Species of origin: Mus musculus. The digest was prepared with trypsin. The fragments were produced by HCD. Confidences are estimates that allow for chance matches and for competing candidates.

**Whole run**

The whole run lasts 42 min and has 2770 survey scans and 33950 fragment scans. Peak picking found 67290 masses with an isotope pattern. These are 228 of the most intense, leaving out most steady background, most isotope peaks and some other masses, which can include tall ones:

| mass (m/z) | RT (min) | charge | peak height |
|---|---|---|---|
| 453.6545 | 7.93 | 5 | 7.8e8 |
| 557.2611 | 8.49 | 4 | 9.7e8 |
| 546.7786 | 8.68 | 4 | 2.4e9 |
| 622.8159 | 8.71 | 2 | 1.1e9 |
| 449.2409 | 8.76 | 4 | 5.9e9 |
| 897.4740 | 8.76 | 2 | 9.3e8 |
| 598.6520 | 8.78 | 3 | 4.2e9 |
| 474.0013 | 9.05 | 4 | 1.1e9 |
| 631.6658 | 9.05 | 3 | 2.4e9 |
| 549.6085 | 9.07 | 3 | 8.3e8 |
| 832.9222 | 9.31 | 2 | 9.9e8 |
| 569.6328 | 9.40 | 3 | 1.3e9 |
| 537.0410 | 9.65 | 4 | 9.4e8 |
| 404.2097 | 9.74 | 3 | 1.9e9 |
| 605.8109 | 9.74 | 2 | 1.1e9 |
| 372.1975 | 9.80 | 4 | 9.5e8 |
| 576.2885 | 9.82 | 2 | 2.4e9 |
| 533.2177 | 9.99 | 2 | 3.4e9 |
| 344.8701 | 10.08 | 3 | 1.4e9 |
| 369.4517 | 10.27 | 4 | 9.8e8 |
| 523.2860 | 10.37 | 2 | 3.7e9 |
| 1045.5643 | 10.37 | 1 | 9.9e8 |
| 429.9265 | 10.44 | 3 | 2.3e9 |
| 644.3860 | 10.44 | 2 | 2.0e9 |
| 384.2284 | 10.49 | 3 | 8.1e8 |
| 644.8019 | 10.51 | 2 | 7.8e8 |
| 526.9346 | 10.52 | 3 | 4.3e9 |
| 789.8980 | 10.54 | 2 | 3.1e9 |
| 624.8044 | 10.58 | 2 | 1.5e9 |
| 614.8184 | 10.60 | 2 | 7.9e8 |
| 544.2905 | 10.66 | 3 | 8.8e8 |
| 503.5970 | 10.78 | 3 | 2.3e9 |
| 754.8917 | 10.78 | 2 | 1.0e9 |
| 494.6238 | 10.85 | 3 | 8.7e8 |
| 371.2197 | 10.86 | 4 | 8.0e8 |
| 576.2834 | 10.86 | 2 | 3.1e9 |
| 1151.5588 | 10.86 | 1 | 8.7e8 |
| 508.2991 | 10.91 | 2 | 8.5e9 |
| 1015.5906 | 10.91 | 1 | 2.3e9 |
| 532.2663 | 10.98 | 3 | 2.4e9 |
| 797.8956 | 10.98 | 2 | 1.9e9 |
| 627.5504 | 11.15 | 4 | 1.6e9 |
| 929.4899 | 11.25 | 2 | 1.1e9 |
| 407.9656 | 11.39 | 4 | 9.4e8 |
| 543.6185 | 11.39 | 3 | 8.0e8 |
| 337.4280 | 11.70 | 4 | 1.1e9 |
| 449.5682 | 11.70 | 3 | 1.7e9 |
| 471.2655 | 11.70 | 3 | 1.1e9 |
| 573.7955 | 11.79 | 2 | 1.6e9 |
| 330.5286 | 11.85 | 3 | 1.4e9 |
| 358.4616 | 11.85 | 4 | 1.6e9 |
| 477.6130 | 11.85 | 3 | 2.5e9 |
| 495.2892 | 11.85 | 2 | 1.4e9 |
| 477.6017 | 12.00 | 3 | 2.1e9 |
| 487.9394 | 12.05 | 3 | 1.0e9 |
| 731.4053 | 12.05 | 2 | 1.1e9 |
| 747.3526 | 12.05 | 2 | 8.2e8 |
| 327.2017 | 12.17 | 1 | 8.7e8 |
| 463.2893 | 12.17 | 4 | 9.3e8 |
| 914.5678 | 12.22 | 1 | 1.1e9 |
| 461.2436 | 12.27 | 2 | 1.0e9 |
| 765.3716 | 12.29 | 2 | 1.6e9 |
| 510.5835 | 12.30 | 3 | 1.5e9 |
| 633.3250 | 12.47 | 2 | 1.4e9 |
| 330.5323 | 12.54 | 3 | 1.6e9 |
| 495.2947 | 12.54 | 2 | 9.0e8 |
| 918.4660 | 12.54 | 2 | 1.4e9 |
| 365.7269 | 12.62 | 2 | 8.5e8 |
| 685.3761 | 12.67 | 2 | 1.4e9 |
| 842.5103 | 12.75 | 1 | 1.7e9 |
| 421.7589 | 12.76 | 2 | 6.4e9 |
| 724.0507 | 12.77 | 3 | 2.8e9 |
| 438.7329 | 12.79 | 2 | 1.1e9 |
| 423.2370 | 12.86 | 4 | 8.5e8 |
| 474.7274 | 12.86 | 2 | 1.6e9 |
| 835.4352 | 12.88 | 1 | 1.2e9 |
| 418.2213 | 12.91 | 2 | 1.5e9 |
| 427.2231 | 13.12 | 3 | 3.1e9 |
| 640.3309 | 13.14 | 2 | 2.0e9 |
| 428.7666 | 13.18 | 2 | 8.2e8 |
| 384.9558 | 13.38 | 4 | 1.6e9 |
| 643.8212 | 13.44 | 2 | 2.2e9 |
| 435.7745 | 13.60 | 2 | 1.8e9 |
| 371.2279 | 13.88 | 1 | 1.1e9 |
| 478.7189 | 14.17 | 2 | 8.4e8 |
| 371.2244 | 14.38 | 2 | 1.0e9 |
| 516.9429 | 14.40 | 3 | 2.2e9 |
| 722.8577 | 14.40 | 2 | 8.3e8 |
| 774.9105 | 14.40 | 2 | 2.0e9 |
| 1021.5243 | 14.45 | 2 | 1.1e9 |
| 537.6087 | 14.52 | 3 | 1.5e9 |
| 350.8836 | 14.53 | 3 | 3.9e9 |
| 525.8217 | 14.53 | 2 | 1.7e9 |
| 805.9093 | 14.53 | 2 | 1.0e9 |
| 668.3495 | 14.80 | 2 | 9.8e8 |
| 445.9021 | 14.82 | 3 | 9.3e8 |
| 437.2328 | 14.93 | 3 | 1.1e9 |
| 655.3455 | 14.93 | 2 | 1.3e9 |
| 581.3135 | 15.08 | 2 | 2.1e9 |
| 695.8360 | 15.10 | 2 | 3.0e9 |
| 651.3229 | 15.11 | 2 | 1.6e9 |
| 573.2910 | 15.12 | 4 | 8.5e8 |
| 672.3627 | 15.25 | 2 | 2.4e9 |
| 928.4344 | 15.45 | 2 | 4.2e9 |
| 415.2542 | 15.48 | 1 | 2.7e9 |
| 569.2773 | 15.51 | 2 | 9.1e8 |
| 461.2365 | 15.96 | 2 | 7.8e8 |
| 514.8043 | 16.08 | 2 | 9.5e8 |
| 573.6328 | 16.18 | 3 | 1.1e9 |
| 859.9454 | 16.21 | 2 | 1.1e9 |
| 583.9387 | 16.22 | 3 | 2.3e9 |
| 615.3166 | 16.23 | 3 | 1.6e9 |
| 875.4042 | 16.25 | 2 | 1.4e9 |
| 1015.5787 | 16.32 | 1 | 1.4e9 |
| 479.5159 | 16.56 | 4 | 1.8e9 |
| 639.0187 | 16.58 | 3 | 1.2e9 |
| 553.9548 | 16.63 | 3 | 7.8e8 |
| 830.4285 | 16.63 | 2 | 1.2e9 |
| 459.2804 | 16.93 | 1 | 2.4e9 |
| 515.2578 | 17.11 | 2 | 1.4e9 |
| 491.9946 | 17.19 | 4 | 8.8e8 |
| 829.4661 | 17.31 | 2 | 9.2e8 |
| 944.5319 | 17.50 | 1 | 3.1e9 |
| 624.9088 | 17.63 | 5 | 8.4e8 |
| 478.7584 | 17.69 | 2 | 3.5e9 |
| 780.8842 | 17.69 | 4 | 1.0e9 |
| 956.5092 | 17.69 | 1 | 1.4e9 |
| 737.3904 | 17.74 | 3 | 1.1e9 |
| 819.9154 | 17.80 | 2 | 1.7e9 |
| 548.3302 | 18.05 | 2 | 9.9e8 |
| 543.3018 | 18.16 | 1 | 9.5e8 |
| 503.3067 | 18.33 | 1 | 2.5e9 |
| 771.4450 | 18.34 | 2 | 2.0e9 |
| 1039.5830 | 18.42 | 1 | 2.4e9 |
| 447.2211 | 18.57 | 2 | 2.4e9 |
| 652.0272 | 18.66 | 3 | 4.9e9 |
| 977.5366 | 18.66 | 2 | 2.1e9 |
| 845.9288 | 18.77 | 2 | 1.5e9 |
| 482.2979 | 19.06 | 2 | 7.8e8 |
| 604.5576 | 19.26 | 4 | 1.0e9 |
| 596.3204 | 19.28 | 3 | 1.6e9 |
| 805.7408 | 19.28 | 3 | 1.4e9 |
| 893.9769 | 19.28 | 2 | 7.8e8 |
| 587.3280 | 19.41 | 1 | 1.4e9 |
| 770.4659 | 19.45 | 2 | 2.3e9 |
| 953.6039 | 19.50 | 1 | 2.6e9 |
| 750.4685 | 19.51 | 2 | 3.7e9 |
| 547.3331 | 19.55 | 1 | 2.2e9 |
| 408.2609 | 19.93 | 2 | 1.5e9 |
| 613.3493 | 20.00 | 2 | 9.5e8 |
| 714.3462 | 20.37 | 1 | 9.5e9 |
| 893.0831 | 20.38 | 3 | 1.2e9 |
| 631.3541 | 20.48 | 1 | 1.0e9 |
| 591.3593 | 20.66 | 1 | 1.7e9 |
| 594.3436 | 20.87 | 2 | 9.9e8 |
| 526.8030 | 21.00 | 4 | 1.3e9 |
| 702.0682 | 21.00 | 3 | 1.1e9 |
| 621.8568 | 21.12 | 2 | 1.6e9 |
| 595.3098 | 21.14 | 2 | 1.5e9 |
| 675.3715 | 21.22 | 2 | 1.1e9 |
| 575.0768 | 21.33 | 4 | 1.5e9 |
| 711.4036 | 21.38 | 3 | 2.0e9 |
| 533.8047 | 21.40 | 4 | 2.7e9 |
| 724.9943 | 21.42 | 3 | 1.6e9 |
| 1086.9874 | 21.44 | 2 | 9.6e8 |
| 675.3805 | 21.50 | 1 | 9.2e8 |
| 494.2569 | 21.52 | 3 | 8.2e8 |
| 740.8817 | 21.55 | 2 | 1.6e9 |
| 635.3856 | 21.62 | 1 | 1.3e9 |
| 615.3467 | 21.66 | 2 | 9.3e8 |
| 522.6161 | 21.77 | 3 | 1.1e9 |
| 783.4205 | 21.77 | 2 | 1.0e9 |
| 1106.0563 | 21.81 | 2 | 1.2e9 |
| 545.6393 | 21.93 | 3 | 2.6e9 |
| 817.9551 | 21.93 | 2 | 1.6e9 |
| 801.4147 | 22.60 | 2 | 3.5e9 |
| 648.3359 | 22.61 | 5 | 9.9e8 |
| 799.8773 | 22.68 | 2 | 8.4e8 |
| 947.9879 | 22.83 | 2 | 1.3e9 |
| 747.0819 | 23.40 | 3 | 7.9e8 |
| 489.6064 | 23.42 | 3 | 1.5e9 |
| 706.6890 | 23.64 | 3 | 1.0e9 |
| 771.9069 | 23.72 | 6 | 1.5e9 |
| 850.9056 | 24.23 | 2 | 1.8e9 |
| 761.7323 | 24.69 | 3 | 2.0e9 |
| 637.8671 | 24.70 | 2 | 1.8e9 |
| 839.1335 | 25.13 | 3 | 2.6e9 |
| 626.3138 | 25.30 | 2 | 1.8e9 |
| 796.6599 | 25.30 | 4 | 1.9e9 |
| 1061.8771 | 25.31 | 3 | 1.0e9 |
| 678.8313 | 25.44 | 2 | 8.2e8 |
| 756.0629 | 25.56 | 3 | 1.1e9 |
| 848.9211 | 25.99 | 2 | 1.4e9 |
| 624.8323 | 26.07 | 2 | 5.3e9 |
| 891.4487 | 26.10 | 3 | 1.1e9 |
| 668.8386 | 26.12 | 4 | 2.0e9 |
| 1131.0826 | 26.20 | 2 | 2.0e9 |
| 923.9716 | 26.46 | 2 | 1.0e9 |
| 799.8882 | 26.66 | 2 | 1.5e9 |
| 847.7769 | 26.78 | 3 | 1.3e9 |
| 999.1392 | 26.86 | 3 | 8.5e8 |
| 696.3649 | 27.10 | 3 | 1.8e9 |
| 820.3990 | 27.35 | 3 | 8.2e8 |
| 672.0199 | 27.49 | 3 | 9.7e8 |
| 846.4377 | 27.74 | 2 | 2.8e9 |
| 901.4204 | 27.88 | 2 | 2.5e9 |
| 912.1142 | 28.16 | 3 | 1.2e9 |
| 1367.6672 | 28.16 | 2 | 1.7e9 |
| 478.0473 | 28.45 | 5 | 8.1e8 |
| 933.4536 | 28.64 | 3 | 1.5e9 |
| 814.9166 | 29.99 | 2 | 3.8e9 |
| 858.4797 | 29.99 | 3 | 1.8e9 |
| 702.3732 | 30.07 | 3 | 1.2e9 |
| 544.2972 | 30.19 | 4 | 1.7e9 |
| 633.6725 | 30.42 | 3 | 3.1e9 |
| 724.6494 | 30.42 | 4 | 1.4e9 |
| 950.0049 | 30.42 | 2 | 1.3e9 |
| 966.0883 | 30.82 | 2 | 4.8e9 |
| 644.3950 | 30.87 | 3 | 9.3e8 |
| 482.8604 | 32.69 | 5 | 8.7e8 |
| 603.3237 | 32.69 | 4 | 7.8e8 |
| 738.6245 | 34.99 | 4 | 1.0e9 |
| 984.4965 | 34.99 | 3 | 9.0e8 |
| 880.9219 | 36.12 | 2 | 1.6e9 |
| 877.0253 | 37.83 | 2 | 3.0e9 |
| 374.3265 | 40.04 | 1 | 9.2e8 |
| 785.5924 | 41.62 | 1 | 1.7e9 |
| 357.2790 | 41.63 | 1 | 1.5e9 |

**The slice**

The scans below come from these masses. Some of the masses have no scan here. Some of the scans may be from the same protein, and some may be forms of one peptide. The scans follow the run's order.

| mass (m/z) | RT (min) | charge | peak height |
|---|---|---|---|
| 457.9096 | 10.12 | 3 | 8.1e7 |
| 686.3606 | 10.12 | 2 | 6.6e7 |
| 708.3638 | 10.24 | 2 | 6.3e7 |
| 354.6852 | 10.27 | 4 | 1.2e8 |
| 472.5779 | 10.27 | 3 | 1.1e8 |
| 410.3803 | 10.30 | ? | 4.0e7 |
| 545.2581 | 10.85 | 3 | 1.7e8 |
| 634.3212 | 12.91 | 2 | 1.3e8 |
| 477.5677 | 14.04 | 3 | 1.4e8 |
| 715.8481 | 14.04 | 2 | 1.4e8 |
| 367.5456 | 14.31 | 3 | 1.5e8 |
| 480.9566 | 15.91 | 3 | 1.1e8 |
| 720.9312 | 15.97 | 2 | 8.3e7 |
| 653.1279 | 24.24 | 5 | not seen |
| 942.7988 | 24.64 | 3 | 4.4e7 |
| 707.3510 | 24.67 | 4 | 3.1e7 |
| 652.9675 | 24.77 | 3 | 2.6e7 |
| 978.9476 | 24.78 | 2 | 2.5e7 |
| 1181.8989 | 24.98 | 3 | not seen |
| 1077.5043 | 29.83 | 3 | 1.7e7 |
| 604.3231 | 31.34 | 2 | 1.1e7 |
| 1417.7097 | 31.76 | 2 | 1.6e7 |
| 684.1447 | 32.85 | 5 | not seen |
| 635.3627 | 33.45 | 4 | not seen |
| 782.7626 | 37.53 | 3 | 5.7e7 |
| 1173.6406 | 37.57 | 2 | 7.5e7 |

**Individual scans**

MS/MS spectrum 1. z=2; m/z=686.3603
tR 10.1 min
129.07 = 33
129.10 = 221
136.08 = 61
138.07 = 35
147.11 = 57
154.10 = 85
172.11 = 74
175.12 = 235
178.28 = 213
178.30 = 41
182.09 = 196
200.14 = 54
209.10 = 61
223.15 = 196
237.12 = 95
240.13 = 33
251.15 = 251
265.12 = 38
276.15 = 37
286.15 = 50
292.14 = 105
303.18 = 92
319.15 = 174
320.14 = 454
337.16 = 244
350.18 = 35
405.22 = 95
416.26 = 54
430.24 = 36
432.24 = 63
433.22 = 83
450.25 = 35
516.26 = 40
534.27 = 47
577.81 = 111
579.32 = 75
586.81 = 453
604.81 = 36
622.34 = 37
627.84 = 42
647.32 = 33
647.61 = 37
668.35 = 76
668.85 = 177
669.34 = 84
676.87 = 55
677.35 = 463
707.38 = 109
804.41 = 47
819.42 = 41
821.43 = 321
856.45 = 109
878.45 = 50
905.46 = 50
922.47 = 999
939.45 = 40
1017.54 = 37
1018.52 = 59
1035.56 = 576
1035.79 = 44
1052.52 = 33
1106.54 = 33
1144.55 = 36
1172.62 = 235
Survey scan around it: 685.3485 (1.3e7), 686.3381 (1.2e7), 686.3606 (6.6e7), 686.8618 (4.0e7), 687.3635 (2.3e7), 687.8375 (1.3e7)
Hits:
#1 QAHLTNQYIQR - almost certain, 99%
Protein: a variant or close relative of Polyadenylate-binding protein 1 (Pabpc1, P29341)
Peak annotations:
  136.08 imm(Y)
  172.11 a2+
  175.12 y1+
  182.09 b2-H2O+
  209.10 internal AH
  223.15 internal HL-CO
  251.15 internal HL
  286.15 y2-NH3+
  303.18 y2+
  319.15 b3-H2O+
  320.14 b3-NH3+
  337.16 b3+
  416.26 y3+
  432.24 b4-H2O+
  433.22 b4-NH3+
  450.25 b4+
  534.27 b5-NH3+
  577.81 y9-H2O++
  579.32 y4+
  586.81 y9++
  622.34 y10++
  677.35 p-H2O++
  707.38 y5+
  804.41 y6-NH3+
  821.43 y6+
  922.47 y7+
  1017.54 y8-H2O+
  1018.52 y8-NH3+
  1035.56 y8+
  1052.52 b9-NH3+
  1172.62 y9+

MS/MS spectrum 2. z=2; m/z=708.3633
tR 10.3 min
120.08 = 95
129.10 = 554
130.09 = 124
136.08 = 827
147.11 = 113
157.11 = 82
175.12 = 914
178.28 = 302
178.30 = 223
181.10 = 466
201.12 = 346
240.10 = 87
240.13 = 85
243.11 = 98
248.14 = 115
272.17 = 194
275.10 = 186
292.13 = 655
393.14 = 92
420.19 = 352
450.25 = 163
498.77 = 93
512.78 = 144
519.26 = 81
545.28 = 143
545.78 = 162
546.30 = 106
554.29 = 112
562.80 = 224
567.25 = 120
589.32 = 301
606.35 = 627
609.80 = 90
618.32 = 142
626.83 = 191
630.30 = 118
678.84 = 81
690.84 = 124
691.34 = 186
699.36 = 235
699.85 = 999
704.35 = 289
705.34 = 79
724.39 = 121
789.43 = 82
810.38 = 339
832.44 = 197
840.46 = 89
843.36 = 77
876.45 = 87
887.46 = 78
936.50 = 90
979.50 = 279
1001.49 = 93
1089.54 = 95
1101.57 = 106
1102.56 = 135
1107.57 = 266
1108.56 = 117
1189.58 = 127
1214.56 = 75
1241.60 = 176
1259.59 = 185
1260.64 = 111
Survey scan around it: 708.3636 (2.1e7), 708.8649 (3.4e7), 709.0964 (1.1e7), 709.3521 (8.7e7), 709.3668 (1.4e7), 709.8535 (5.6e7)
Hits:
#1 YQQFKDFQRR - almost certain, 99%
Protein: Spliceosome RNA helicase Ddx39b (Ddx39b, Q9Z1N5) (or a close relative)
Peak annotations:
  120.08 imm(F)
  136.08 imm(Y)
  157.11 y1-H2O+
  175.12 y1+
  275.10 b2-NH3+
  292.13 b2+
  420.19 b3+
  498.77 y7++
  519.26 internal QFKD
  554.29 y8-NH3++
  562.80 y8++
  567.25 b4+
  589.32 y4-NH3+
  606.35 y4+
  618.32 y9-NH3++
  626.83 y9++
  699.36 p-H2O++
  699.85 p-NH3++
  704.35 y5-NH3+
  810.38 b6+
  832.44 y6-NH3+
  979.50 y7-NH3+
  1107.57 y8-NH3+
  1241.60 b9+

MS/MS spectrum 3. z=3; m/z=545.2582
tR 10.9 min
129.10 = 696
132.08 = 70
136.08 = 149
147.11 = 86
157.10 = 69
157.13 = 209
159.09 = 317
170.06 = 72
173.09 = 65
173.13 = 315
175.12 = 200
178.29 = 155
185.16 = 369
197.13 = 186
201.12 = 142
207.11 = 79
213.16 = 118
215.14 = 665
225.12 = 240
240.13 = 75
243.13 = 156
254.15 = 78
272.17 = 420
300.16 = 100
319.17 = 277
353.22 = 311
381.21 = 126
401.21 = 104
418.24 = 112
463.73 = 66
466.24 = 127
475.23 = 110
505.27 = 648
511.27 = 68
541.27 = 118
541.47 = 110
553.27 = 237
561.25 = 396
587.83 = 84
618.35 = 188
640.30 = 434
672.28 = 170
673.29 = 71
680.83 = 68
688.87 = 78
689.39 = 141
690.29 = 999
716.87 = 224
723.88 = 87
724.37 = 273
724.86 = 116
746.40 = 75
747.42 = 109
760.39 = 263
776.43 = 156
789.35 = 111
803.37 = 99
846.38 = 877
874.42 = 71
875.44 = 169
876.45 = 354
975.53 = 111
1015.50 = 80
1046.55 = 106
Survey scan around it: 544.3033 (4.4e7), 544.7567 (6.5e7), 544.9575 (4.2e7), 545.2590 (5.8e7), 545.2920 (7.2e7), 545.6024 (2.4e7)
Hits:
#1 WSKDKDAYSSFGSR - highly likely, 90%
Protein: Putative ATP-dependent RNA helicase Pl10 (D1Pas1, P16381)
Peak annotations:
  136.08 imm(Y)
  159.09 imm(W)
  175.12 y1+
  319.17 y3+
  466.24 y4+
  553.27 y5+
  640.30 y6+
  680.83 y12++
  803.37 y7+
Further peaks fit a co-eluting peptide: ELGVEC[+57.0215]EPR [z=2] - b2+ 243.13, y2+ 272.17, b3+ 300.16, y3+ 401.21, y4+ 561.25, y5+ 690.29, y7+ 846.38

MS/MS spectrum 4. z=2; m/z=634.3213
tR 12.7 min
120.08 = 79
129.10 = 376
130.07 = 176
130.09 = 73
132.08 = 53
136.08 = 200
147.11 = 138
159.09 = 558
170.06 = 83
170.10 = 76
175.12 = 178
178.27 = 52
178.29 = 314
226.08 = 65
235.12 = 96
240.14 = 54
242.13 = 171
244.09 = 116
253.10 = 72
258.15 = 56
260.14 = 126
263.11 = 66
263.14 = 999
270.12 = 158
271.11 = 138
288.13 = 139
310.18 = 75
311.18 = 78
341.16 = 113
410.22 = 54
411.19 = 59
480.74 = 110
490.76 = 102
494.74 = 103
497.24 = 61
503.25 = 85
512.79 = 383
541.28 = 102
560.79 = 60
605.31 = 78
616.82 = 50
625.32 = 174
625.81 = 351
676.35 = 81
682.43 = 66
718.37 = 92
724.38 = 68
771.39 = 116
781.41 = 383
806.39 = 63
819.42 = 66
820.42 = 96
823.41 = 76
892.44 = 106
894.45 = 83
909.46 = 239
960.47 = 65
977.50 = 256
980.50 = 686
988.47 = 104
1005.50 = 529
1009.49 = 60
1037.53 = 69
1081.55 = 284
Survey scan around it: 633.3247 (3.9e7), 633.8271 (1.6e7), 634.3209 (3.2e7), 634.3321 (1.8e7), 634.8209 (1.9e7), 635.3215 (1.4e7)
Hits:
#1 WTAQGARPHPF - almost certain, 99%
Protein: Polyadenylate-binding protein 1 (Pabpc1, P29341)
Peak annotations:
  120.08 imm(F)
  159.09 imm(W)
  235.12 internal PH
  260.14 a2+
  263.14 y2+
  270.12 b2-H2O+
  288.13 b2+
  341.16 b3-H2O+
  490.76 y9++
  494.74 b9-NH3++
  497.24 y4+
  503.25 b9++
  541.28 y10++
  625.32 p-H2O++
  625.81 p-NH3++
  724.38 y6+
  771.39 b7+
  781.41 y7+
  892.44 y8-NH3+
  909.46 y8+
  977.50 a9+
  980.50 y9+
  988.47 b9-NH3+
  1005.50 b9+
  1081.55 y10+

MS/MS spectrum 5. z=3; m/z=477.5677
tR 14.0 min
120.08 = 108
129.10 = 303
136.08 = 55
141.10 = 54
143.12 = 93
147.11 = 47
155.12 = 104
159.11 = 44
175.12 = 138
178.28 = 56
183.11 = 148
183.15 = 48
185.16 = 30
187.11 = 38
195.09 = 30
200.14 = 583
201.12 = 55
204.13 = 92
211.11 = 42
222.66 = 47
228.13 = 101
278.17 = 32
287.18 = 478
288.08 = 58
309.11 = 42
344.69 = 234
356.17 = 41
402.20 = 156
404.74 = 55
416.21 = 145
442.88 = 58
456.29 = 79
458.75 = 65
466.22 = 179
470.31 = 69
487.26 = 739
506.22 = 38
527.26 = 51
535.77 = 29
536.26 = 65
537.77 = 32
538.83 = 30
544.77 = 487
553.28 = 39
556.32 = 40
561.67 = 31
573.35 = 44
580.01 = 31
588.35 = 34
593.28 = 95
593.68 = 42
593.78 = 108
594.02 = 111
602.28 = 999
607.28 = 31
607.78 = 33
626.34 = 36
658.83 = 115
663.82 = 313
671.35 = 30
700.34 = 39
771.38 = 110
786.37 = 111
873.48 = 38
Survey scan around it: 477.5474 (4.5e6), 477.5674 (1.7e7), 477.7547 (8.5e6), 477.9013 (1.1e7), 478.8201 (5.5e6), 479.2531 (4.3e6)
Hits:
#1 NLDDGIDDERLR - almost certain, 99%
Protein: Polyadenylate-binding protein 1 (Pabpc1, P29341)
Peak annotations:
  175.12 y1+
  200.14 a2+
  211.11 b2-NH3+
  222.66 y3++
  228.13 b2+
  278.17 y4-H2O++
  287.18 y4++
  288.08 internal DDG
  344.69 y5++
  402.20 y6++
  458.75 y7++
  487.26 y8++
  535.77 y9-H2O++
  544.77 y9++
  556.32 y4-NH3+
  573.35 y4+
  593.28 y10-H2O++
  593.78 y10-H2O++ isotope
  602.28 y10++
  658.83 y11++
  671.35 y5-NH3+
  786.37 y6-NH3+

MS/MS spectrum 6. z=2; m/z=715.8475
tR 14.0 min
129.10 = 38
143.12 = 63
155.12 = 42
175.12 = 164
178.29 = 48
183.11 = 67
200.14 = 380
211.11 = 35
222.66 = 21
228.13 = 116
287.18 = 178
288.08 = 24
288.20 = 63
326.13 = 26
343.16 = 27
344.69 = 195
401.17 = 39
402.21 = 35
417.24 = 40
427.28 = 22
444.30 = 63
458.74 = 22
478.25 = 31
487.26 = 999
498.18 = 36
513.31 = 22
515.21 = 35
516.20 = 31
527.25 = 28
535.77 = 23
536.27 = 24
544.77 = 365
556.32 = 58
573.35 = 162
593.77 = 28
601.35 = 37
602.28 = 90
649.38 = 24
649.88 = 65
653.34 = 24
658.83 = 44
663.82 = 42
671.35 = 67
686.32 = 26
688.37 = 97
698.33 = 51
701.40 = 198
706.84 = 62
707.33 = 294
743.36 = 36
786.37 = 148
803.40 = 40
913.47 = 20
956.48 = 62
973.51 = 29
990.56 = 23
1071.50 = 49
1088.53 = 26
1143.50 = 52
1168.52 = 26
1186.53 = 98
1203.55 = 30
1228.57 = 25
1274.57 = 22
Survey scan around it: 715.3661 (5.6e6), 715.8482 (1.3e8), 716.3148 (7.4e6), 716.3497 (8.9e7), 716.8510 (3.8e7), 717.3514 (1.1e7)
The same neutral mass as scan 5, at another charge and at about the same time. The peaks in common include scan 5's y1+, y4+, y6++, y7++, y8++, y9++, y10++ and y11++.
Hits:
#1 NLDDGIDDERLR - almost certain, 99%
Protein: Polyadenylate-binding protein 1 (Pabpc1, P29341)
Peak annotations:
  175.12 y1+
  200.14 a2+
  211.11 b2-NH3+
  228.13 b2+
  288.08 internal DDG
  288.20 y2+
  326.13 b3-NH3+
  343.16 b3+
  401.17 internal LDDG
  402.21 y6++
  427.28 y3-NH3+
  444.30 y3+
  458.74 y7++
  478.25 y8-H2O++
  487.26 y8++
  498.18 b5-NH3+
  515.21 b5+
  535.77 y9-H2O++
  536.27 y9-H2O++ isotope
  544.77 y9++
  556.32 y4-NH3+
  573.35 y4+
  593.77 y10-NH3++
  602.28 y10++
  658.83 y11++
  671.35 y5-NH3+
  688.37 y5+
  706.84 p-H2O++
  707.33 p-NH3++
  786.37 y6-NH3+
  803.40 y6+
  956.48 y8-NH3+
  973.51 y8+
  1071.50 y9-NH3+
  1088.53 y9+
  1186.53 y10-NH3+
  1203.55 y10+

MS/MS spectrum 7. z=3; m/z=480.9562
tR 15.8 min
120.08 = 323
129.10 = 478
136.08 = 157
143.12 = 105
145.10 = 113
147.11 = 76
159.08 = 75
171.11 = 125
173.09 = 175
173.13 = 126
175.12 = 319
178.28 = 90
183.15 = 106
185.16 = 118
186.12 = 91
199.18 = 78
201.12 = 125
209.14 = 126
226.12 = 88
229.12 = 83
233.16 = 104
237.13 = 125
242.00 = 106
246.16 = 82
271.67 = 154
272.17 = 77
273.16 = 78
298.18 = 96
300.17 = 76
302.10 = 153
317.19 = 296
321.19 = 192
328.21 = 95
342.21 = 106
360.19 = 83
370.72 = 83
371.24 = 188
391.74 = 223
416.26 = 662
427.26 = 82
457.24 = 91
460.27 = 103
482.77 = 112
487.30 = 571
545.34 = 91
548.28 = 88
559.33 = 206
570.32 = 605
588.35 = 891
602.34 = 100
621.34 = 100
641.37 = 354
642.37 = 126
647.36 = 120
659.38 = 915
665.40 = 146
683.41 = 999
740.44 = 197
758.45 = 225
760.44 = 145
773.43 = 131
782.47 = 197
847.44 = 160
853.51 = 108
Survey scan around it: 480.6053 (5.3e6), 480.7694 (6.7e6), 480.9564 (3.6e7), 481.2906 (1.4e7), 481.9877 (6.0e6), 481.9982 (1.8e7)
Hits:
#1 SGKSPILVATAVAAR - almost certain, 99%
Protein: Putative ATP-dependent RNA helicase Pl10 (D1Pas1, P16381) (or a close relative)
Peak annotations:
  143.12 internal VA-CO
  145.10 internal AT-CO
  171.11 internal VA
  173.09 internal AT
  175.12 y1+
  186.12 internal GK
  229.12 b5++
  246.16 y2+
  273.16 b3+
  298.18 internal SPI
  300.17 y3-NH3+
  317.19 y3+
  321.19 y7-H2O++
  342.21 b7++
  360.19 b4+
  370.72 y8-H2O++
  391.74 b8++
  416.26 y4+
  427.26 b9++
  457.24 b5+
  487.30 y5+
  570.32 b6+
  588.35 y6+
  641.37 y7-H2O+
  659.38 y7+
  665.40 b7-H2O+
  683.41 b7+
  740.44 y8-H2O+
  758.45 y8+
  782.47 b8+
  853.51 b9+

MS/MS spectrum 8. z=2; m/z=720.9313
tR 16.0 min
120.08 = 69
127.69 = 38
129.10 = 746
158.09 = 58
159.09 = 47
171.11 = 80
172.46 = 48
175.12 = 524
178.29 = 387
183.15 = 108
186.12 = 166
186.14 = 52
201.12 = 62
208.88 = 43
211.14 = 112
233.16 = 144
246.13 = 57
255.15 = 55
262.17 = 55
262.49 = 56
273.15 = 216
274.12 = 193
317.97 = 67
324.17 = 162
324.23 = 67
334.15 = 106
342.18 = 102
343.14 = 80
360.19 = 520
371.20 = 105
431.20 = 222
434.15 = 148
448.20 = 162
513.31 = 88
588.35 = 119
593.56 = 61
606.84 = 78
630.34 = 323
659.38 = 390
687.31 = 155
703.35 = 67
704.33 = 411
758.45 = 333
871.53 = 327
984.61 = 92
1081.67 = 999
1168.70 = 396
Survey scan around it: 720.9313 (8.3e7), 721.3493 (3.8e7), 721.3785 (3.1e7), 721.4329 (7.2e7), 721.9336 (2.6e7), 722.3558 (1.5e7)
Same neutral mass as scan 7, in a different charge state and at about the same time. The peaks in common include scan 7's b3+, b4+, y1+, y6+, y7+ and y8+.
Hits:
#1 SGKSPILVATAVAAR - almost certain, 99%
Protein: Putative ATP-dependent RNA helicase Pl10 (D1Pas1, P16381) (or a close relative)
Peak annotations:
  158.09 y1-NH3+
  171.11 internal VA
  175.12 y1+
  183.15 internal PI-CO
  186.12 internal GK
  211.14 internal PI
  255.15 b3-H2O+
  273.15 b3+
  324.23 internal PIL
  342.18 b4-H2O+
  360.19 b4+
  588.35 y6+
  659.38 y7+
  758.45 y8+
  871.53 y9+
  984.61 y10+
  1081.67 y11+
  1168.70 y12+

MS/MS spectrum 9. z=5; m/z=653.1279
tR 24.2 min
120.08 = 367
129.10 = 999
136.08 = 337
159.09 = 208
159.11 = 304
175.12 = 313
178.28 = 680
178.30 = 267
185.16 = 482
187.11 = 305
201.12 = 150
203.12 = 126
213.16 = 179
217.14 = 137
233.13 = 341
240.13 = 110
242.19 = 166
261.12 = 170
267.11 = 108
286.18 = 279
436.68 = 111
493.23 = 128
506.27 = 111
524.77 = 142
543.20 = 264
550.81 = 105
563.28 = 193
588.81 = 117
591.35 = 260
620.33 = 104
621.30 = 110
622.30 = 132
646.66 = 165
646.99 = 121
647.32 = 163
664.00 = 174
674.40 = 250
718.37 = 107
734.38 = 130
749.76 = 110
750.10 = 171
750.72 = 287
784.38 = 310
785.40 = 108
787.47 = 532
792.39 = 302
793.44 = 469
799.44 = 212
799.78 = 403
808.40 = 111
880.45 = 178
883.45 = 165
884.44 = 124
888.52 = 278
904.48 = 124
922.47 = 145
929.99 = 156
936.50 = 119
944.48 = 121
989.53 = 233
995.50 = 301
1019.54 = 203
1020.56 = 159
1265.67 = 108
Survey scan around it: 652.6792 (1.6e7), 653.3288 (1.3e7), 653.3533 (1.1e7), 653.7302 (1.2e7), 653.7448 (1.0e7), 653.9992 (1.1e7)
Hits:
#1 LKPDNTDVEPYMVDEHIYLSEVSNGLKR - highly likely, 90%
Protein: Leucine-rich repeat-containing protein 34 (Lrrc34, Q9DAM1)
Peak annotations:
  136.08 imm(Y)
  175.12 y1+
  242.19 b2+
  493.23 internal YLSE
  543.20 internal PDNTD
  620.33 y16+++
  664.00 y17+++
  674.40 y6+
  718.37 y18+++
  750.72 y19+++
  784.38 b7+
  880.45 y15++
  883.45 b8+
  929.99 y16++
  989.53 y9+
  995.50 y17++
  1265.67 y11+

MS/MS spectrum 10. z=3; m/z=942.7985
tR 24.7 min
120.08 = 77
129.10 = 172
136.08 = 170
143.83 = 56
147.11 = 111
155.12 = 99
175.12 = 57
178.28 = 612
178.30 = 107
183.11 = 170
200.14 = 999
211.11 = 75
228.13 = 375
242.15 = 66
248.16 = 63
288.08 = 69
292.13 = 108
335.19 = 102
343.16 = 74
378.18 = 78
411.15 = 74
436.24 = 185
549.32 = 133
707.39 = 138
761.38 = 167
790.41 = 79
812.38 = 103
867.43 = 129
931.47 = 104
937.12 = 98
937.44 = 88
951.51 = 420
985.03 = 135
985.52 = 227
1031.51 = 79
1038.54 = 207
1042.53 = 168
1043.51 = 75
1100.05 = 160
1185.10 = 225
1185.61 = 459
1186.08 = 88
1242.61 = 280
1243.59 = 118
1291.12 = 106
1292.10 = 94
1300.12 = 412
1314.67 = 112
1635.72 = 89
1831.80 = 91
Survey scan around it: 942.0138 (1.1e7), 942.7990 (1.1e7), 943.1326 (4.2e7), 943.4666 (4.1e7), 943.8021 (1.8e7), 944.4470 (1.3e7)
Hits:
#1 NLDDGIDDERLQKEFSPFGTITSTK - almost certain, 99%
Protein: a variant or close relative of Polyadenylate-binding protein 1 (Pabpc1, P29341)
Peak annotations:
  120.08 imm(F)
  129.10 y1-H2O+
  147.11 y1+
  200.14 a2+
  211.11 b2-NH3+
  228.13 b2+
  242.15 internal LQ
  248.16 y2+
  288.08 internal DDG
  335.19 y3+
  343.16 b3+
  436.24 y4+
  549.32 y5+
  707.39 y7+
  812.38 b14-H2O++
  937.12 p-NH3+++
  951.51 y9+
  985.03 y17++
  1038.54 y10+
  1042.53 y18++
  1100.05 y19++
  1185.10 y21++
  1185.61 y11+
  1242.61 y22++
  1291.12 y23-H2O++
  1300.12 y23++

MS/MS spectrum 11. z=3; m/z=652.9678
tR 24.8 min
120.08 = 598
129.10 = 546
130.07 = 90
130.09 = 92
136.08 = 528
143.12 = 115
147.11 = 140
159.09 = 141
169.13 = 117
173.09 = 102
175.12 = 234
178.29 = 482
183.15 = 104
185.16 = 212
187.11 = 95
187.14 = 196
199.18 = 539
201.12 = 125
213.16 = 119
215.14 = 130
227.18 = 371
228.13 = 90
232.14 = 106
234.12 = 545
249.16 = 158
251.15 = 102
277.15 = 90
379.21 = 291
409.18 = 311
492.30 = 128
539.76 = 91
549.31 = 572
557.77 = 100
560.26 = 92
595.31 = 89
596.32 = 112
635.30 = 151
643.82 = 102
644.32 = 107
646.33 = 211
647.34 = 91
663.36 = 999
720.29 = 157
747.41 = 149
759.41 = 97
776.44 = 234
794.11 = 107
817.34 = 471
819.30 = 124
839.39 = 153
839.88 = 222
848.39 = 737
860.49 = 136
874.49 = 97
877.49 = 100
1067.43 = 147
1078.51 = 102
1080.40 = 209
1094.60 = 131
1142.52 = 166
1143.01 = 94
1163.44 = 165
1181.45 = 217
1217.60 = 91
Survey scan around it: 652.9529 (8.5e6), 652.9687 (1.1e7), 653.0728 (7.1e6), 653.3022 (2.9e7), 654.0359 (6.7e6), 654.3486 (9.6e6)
Hits:
#1 NFGDRMDDETLNGLFGR - almost certain, 99%
Protein: a variant or close relative of Polyadenylate-binding protein 1 (Pabpc1, P29341)
Peak annotations:
  120.08 imm(F)
  175.12 y1+
  187.14 internal TL-CO
  215.14 internal TL
  228.13 internal LN
  232.14 y2+
  234.12 a2+
  379.21 y3+
  492.30 y4+
  549.31 y5+
  646.33 y6-NH3+
  663.36 y6+
  759.41 y7-NH3+
  776.44 y7+
  839.88 y15-NH3++
  848.39 y15++
  877.49 y8+
  1080.40 b9+
  1163.44 b10-H2O+
  1181.45 b10+

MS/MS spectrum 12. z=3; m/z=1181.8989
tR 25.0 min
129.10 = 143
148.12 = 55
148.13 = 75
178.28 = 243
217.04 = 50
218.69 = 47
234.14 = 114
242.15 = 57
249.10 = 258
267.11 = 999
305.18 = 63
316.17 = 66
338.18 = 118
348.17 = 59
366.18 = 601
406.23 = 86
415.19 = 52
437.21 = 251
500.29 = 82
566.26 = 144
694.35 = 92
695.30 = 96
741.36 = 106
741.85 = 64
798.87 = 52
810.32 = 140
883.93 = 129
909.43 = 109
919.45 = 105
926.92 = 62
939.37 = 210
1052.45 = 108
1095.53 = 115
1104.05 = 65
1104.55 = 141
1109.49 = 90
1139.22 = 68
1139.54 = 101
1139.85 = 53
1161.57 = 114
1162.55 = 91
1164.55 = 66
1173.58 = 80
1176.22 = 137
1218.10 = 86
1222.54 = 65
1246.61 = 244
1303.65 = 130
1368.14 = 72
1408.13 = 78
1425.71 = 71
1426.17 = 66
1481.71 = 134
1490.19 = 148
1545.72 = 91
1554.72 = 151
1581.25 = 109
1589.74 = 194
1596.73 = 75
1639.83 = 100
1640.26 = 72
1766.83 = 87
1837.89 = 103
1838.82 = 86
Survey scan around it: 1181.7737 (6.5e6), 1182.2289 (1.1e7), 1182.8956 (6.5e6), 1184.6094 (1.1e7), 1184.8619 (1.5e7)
Hits:
#1 [+42.0106]-SHVAEEDELGLDQQLAGLDLTSRDSQSGGSTASK - almost certain, 99%
Protein: Putative ATP-dependent RNA helicase Pl10 (D1Pas1, P16381)
Peak annotations:
  129.10 y1-H2O+
  234.14 y2+
  242.15 internal QL
  249.10 b2-H2O+
  267.11 b2+
  305.18 y3+
  338.18 a3+
  348.17 b3-H2O+
  366.18 b3+
  406.23 y4+
  437.21 b4+
  566.26 b5+
  694.35 y8+
  695.30 b6+
  741.36 y15++
  798.87 y16++
  810.32 b7+
  883.93 y18++
  909.43 y10+
  919.45 y19++
  939.37 b8+
  1052.45 b9+
  1095.53 y22-NH3++
  1104.05 y22++
  1104.55 y22++ isotope
  1109.49 b10+
  1161.57 y23++
  1162.55 y12-H2O+
  1173.58 b22-H2O++
  1176.22 p-NH3+++
  1218.10 y24++
  1222.54 b11+
  1246.61 y25++
  1481.71 y15+
  1545.72 y30-NH3++
  1581.25 y31-NH3++
  1589.74 y31++
  1596.73 y16+
  1766.83 y18+
  1837.89 y19+

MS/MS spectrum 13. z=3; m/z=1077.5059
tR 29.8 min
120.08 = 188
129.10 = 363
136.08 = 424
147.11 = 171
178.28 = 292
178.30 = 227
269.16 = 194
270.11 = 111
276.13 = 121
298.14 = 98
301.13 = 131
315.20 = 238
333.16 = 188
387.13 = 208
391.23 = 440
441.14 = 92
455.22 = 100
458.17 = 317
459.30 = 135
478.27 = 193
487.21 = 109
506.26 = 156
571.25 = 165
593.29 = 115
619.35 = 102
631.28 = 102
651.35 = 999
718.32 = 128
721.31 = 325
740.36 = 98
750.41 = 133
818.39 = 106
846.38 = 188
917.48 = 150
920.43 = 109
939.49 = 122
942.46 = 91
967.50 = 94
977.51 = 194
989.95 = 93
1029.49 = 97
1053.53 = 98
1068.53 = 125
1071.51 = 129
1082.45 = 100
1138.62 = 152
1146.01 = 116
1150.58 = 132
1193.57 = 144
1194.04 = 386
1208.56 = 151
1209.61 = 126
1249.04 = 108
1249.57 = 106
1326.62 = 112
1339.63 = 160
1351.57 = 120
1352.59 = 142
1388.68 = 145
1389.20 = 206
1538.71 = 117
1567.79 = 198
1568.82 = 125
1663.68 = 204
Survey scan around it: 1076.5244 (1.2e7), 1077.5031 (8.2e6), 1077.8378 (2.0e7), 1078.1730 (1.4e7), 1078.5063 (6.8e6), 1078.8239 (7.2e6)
Hits:
#1 HYYWAPTYGETYMPSSSAGFALVPVGEHL - highly likely, 90%
Protein: Leucine-rich repeat-containing protein 34 (Lrrc34, Q9DAM1)
Peak annotations:
  120.08 imm(F)
  136.08 imm(Y)
  269.16 y2+
  276.13 internal AGF
  301.13 b2+
  455.22 y4+
  487.21 internal PSSSAG
  651.35 y6+
  721.31 b5+
  750.41 y7+
  1071.51 p-H2O+++
  1138.62 y11+
  1351.57 b11-H2O+
  1567.79 y16+
  1663.68 b13+

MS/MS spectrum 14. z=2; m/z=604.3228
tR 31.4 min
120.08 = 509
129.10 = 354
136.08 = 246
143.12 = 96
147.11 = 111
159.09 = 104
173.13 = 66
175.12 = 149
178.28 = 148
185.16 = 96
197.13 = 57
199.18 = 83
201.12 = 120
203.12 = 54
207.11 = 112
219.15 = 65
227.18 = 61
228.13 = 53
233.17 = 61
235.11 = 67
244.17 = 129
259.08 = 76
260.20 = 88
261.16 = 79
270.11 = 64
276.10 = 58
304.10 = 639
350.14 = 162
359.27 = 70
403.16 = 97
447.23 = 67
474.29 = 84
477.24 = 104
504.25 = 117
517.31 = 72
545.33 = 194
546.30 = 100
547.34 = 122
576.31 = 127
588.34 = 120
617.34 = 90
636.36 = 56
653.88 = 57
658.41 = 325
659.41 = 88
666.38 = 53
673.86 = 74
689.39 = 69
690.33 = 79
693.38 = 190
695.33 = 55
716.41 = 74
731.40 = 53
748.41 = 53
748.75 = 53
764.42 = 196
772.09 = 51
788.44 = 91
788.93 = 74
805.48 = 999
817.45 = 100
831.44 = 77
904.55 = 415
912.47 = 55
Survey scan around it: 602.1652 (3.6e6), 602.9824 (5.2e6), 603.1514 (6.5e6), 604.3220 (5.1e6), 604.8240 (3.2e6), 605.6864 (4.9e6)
Hits:
#1 DGMVFLADVLK - almost certain, 99%
Protein: Leucine-rich repeat-containing protein 34 (Lrrc34, Q9DAM1)
Peak annotations:
  120.08 imm(F)
  129.10 y1-H2O+
  147.11 y1+
  233.17 internal FL-CO
  260.20 y2+
  261.16 internal FL
  276.10 a3+
  304.10 b3+
  359.27 y3+
  403.16 b4+
  474.29 y4+
  545.33 y5+
  658.41 y6+
  805.48 y7+
  904.55 y8+
Further peaks fit a co-eluting peptide: FWQDLMNIAGTTLSSK [z=3] - y6+ 636.36, b5+ 690.33, y7+ 693.38, y8+ 764.42

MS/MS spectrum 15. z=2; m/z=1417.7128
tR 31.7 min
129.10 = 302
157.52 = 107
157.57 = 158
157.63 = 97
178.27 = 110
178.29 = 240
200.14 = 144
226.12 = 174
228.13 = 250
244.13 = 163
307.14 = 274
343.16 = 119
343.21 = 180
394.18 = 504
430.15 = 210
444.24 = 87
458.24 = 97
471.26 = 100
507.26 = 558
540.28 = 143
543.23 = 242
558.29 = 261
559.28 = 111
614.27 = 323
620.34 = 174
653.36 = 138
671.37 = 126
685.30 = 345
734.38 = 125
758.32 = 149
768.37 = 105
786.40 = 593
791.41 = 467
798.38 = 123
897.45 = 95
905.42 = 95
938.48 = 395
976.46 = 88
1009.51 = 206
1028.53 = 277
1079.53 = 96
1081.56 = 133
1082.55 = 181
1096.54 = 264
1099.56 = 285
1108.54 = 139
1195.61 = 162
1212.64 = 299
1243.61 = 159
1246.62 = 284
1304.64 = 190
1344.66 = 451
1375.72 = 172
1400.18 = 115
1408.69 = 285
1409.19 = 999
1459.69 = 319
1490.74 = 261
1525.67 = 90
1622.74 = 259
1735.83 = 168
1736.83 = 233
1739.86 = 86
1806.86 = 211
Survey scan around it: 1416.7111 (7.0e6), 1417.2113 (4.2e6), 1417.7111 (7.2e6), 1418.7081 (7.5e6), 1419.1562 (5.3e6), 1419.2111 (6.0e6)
Hits:
#1 NLDKSIDNKALYDTFSAFGNILSC[+57.0215]K - almost certain, 99%
Protein: Polyadenylate-binding protein 1 (Pabpc1, P29341)
Peak annotations:
  129.10 y1-H2O+
  200.14 a2+
  228.13 b2+
  244.13 internal DK
  307.14 y2+
  343.16 b3+
  394.18 y3+
  444.24 internal LDKS
  471.26 b4+
  507.26 y4+
  540.28 b5-H2O+
  558.29 b5+
  620.34 y5+
  653.36 b6-H2O+
  671.37 b6+
  734.38 y6+
  786.40 b7+
  791.41 y7+
  938.48 y8+
  1009.51 y9+
  1028.53 b9+
  1079.53 y10-NH3+
  1081.56 b10-H2O+
  1082.55 b10-NH3+
  1096.54 y10+
  1099.56 b10+
  1212.64 b11+
  1243.61 y11+
  1246.62 y22++
  1344.66 y12+
  1375.72 b12+
  1408.69 p-H2O++
  1409.19 p-NH3++
  1459.69 y13+
  1490.74 b13+
  1622.74 y14+
  1735.83 y15+
  1736.83 y15+ isotope
  1806.86 y16+

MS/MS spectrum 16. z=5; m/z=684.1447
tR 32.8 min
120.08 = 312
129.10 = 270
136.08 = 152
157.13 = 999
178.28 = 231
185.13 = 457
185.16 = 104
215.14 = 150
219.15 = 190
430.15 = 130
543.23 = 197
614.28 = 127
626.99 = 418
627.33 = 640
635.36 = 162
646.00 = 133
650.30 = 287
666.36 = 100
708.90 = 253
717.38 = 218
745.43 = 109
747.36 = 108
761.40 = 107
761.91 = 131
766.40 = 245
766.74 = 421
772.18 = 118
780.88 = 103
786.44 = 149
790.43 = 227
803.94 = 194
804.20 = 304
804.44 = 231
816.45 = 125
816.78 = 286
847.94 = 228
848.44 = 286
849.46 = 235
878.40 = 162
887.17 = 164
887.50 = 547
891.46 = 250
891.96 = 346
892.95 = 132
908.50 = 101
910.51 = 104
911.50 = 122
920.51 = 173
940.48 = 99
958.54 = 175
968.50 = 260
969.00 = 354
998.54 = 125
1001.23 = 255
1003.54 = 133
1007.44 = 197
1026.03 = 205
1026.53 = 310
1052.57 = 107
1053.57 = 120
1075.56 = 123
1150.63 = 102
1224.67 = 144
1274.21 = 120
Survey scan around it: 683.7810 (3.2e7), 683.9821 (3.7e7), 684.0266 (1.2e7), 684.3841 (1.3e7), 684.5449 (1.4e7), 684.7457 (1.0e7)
Hits:
#1 KFMQDPMEIFVDDETKLTLHGLQQYYVK - highly likely, 90%
Protein: Spliceosome RNA helicase Ddx39b (Ddx39b, Q9Z1N5)
Peak annotations:
  120.08 imm(F)
  129.10 y1-H2O+
  136.08 imm(Y)
  650.30 b5+
  666.36 y11-H2O++
  717.38 y18+++
  747.36 b6+
  766.40 y19+++
  766.74 y19+++ isotope
  878.40 b7+
  998.54 y8+
  1007.44 b8+
  1026.03 y17++
  1026.53 y17++ isotope
  1075.56 y18++

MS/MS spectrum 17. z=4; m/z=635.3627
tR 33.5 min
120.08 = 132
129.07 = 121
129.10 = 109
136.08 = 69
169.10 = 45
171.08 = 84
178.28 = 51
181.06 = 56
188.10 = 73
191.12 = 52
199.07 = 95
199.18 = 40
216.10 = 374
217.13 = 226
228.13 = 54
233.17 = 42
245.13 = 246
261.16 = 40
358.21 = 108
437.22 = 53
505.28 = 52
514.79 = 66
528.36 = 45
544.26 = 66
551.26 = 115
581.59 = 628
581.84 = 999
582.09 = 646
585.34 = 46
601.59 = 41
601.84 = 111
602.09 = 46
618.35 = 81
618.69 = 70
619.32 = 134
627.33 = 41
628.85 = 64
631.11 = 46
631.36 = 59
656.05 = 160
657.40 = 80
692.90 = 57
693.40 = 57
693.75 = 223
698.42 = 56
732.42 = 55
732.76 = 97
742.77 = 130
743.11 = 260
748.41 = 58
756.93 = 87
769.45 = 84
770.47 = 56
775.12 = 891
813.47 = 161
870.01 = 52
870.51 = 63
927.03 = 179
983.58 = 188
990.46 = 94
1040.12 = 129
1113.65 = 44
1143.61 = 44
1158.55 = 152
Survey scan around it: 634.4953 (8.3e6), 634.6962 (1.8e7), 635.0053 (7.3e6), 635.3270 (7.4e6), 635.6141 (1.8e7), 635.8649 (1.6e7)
Hits:
#1 TNPFILNILQKLDEEIEKRPK - almost certain, 99%
Protein: Leucine-rich repeat-containing protein 34 (Lrrc34, Q9DAM1)
Peak annotations:
  120.08 imm(F)
  129.10 y1-H2O+
  188.10 a2+
  199.07 b2-NH3+
  216.10 b2+
  217.13 internal PF-CO
  228.13 internal LN
  233.17 internal FI-CO
  245.13 internal PF
  261.16 internal FI
  358.21 internal PFI
  514.79 y8++
  528.36 y4+
  581.59 y19++++
  581.84 y19++++ isotope
  582.09 y19++++ 2nd isotope
  585.34 internal PFILN
  628.85 y10++
  631.11 p-NH3++++
  631.36 p-NH3++++ isotope
  656.05 y16+++
  657.40 y5+
  692.90 y11++
  693.40 y11++ isotope
  693.75 y17+++
  698.42 b12++
  742.77 y18+++
  743.11 y18+++ isotope
  748.41 y12-NH3++
  756.93 y12++
  775.12 y19+++
  813.47 y13++
  870.01 y14++
  870.51 y14++ isotope
  927.03 y15++
  983.58 y16++
  1040.12 y17++
  1113.65 y18++
  1143.61 y9+

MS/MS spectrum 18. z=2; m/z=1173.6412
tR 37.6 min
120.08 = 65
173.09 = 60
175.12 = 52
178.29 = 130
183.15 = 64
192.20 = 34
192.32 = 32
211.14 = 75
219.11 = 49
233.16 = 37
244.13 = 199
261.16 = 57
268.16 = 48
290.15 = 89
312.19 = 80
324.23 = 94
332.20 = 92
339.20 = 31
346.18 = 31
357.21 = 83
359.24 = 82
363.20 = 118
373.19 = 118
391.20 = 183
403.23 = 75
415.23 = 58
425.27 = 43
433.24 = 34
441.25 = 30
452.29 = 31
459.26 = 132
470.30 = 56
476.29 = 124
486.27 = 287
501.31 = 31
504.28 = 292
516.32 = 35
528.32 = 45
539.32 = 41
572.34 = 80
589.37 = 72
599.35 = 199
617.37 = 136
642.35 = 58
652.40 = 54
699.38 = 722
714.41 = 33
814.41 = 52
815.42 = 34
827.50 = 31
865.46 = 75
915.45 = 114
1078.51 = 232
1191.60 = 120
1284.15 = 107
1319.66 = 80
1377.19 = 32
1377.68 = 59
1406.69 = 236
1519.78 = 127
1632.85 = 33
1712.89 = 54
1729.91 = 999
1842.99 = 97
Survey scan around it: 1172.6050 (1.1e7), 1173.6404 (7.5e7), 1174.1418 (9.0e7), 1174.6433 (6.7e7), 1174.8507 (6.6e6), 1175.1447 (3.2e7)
Hits:
#1 TAAFLLPILSQIYTDGPGEALR - almost certain, 99%
Protein: Putative ATP-dependent RNA helicase Pl10 (D1Pas1, P16381)
Peak annotations:
  120.08 imm(F)
  173.09 b2+
  175.12 y1+
  183.15 internal LP-CO
  211.14 internal LP
  219.11 internal AF
  233.16 internal FL-CO
  244.13 b3+
  261.16 internal FL
  290.15 internal AAF
  324.23 internal LLP
  332.20 internal AFL
  359.24 y3+
  363.20 a4+
  373.19 b4-H2O+
  391.20 b4+
  403.23 internal AAFL
  476.29 a5+
  486.27 b5-H2O+
  504.28 b5+
  539.32 internal PILSQ
  589.37 a6+
  599.35 b6-H2O+
  617.37 b6+
  642.35 y6+
  652.40 internal PILSQI
  699.38 y7+
  714.41 b7+
  814.41 y8+
  827.50 b8+
  865.46 y16++
  915.45 y9+
  1078.51 y10+
  1191.60 y11+
  1319.66 y12+
  1406.69 y13+
  1519.78 y14+
  1632.85 y15+
  1712.89 y16-NH3+
  1729.91 y16+
  1842.99 y17+

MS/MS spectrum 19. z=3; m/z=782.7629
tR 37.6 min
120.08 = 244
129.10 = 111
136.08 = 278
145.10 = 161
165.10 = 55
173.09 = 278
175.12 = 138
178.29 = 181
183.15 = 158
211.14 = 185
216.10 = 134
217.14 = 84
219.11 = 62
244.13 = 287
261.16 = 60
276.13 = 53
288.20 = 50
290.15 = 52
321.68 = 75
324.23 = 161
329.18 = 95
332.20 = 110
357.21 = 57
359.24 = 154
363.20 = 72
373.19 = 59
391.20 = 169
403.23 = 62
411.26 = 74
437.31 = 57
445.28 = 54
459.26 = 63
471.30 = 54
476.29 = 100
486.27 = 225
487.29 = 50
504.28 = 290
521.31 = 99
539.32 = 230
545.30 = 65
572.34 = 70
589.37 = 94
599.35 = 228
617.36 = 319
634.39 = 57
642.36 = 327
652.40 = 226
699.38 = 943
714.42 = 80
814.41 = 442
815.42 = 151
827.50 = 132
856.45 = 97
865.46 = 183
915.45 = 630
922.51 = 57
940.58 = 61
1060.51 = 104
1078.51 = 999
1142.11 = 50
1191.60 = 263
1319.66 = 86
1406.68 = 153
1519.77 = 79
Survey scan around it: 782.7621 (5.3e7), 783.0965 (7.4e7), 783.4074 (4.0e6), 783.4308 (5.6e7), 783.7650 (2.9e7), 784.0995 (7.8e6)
Same neutral mass as scan 18, at another charge and at about the same time. Shared peaks include that scan's y8+, y9+, y10+, y11+, y12+, y13+, y14+ and y16++.
Hits:
#1 TAAFLLPILSQIYTDGPGEALR - almost certain, 99%
Protein: Putative ATP-dependent RNA helicase Pl10 (D1Pas1, P16381)
Peak annotations:
  120.08 imm(F)
  136.08 imm(Y)
  145.10 a2+
  173.09 b2+
  175.12 y1+
  183.15 internal LP-CO
  211.14 internal LP
  216.10 internal SQ
  219.11 internal AF
  244.13 b3+
  261.16 internal FL
  288.20 y2+
  290.15 internal AAF
  321.68 y6++
  324.23 internal LLP
  329.18 internal LSQ
  332.20 internal AFL
  359.24 y3+
  363.20 a4+
  373.19 b4-H2O+
  391.20 b4+
  403.23 internal AAFL
  411.26 internal PILS
  437.31 internal LLPI
  445.28 internal AFLL
  471.30 internal FLLP
  476.29 a5+
  486.27 b5-H2O+
  504.28 b5+
  539.32 internal PILSQ
  545.30 y5+
  589.37 a6+
  599.35 b6-H2O+
  617.36 b6+
  642.36 y6+
  652.40 internal PILSQI
  699.38 y7+
  714.42 b7+
  814.41 y8+
  827.50 b8+
  856.45 y16-H2O++
  865.46 y16++
  915.45 y9+
  940.58 b9+
  1060.51 y10-H2O+
  1078.51 y10+
  1191.60 y11+
  1319.66 y12+
  1406.68 y13+
  1519.77 y14+

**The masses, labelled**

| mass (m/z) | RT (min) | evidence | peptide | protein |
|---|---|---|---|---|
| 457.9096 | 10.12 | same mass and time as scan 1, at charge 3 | QAHLTNQYIQR | a variant or close relative of Pabpc1 |
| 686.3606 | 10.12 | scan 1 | QAHLTNQYIQR | a variant or close relative of Pabpc1 |
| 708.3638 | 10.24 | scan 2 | YQQFKDFQRR | Ddx39b (or a close relative) |
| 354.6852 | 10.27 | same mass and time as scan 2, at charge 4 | YQQFKDFQRR | Ddx39b (or a close relative) |
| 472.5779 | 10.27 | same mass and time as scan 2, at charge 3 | YQQFKDFQRR | Ddx39b (or a close relative) |
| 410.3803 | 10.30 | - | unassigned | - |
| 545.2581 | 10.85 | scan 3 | WSKDKDAYSSFGSR | D1Pas1 |
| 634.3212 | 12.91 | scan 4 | WTAQGARPHPF | Pabpc1 |
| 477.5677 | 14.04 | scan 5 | NLDDGIDDERLR | Pabpc1 |
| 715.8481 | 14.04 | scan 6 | NLDDGIDDERLR | Pabpc1 |
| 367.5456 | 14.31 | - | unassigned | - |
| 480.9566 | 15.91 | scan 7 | SGKSPILVATAVAAR | D1Pas1 (or a close relative) |
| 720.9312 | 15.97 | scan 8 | SGKSPILVATAVAAR | D1Pas1 (or a close relative) |
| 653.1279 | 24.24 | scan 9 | LKPDNTDVEPYMVDEHIYLSEVSNGLKR | Lrrc34 |
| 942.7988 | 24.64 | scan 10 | NLDDGIDDERLQKEFSPFGTITSTK | a variant or close relative of Pabpc1 |
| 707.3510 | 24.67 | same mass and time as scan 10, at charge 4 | NLDDGIDDERLQKEFSPFGTITSTK | a variant or close relative of Pabpc1 |
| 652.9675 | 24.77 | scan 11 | NFGDRMDDETLNGLFGR | a variant or close relative of Pabpc1 |
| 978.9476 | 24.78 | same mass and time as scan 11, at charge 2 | NFGDRMDDETLNGLFGR | a variant or close relative of Pabpc1 |
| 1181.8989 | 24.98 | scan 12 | [+42.0106]-SHVAEEDELGLDQQLAGLDLTSRDSQSGGSTASK | D1Pas1 |
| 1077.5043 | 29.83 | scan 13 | HYYWAPTYGETYMPSSSAGFALVPVGEHL | Lrrc34 |
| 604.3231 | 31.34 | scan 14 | DGMVFLADVLK | Lrrc34 |
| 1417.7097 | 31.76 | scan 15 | NLDKSIDNKALYDTFSAFGNILSC[+57.0215]K | Pabpc1 |
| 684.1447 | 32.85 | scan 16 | KFMQDPMEIFVDDETKLTLHGLQQYYVK | Ddx39b |
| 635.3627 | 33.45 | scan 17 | TNPFILNILQKLDEEIEKRPK | Lrrc34 |
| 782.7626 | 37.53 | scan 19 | TAAFLLPILSQIYTDGPGEALR | D1Pas1 |
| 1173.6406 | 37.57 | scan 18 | TAAFLLPILSQIYTDGPGEALR | D1Pas1 |

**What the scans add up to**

- Scans 1, 4, 5, 6, 10, 11 and 15: 6 peptides of Polyadenylate-binding protein 1 (Pabpc1, P29341) or of its close relatives.
- Scans 2 and 16: 2 peptides of Spliceosome RNA helicase Ddx39b (Ddx39b, Q9Z1N5). These scans cover residues 241-268 and 330-339 of its 428 residues. 1 of the peptides could also come from a close relative.
- Scans 3, 7, 8, 12, 18 and 19: 4 peptides of Putative ATP-dependent RNA helicase Pl10 (D1Pas1, P16381). These scans cover residues 2-35, 60-73, 230-251 and 488-502 of its 660 residues. 1 of the peptides could also come from a close relative.
- Scans 9, 13, 14 and 17: 4 peptides of Leucine-rich repeat-containing protein 34 (Lrrc34, Q9DAM1). These scans cover residues 19-39, 260-270 and 359-415 of its 415 residues.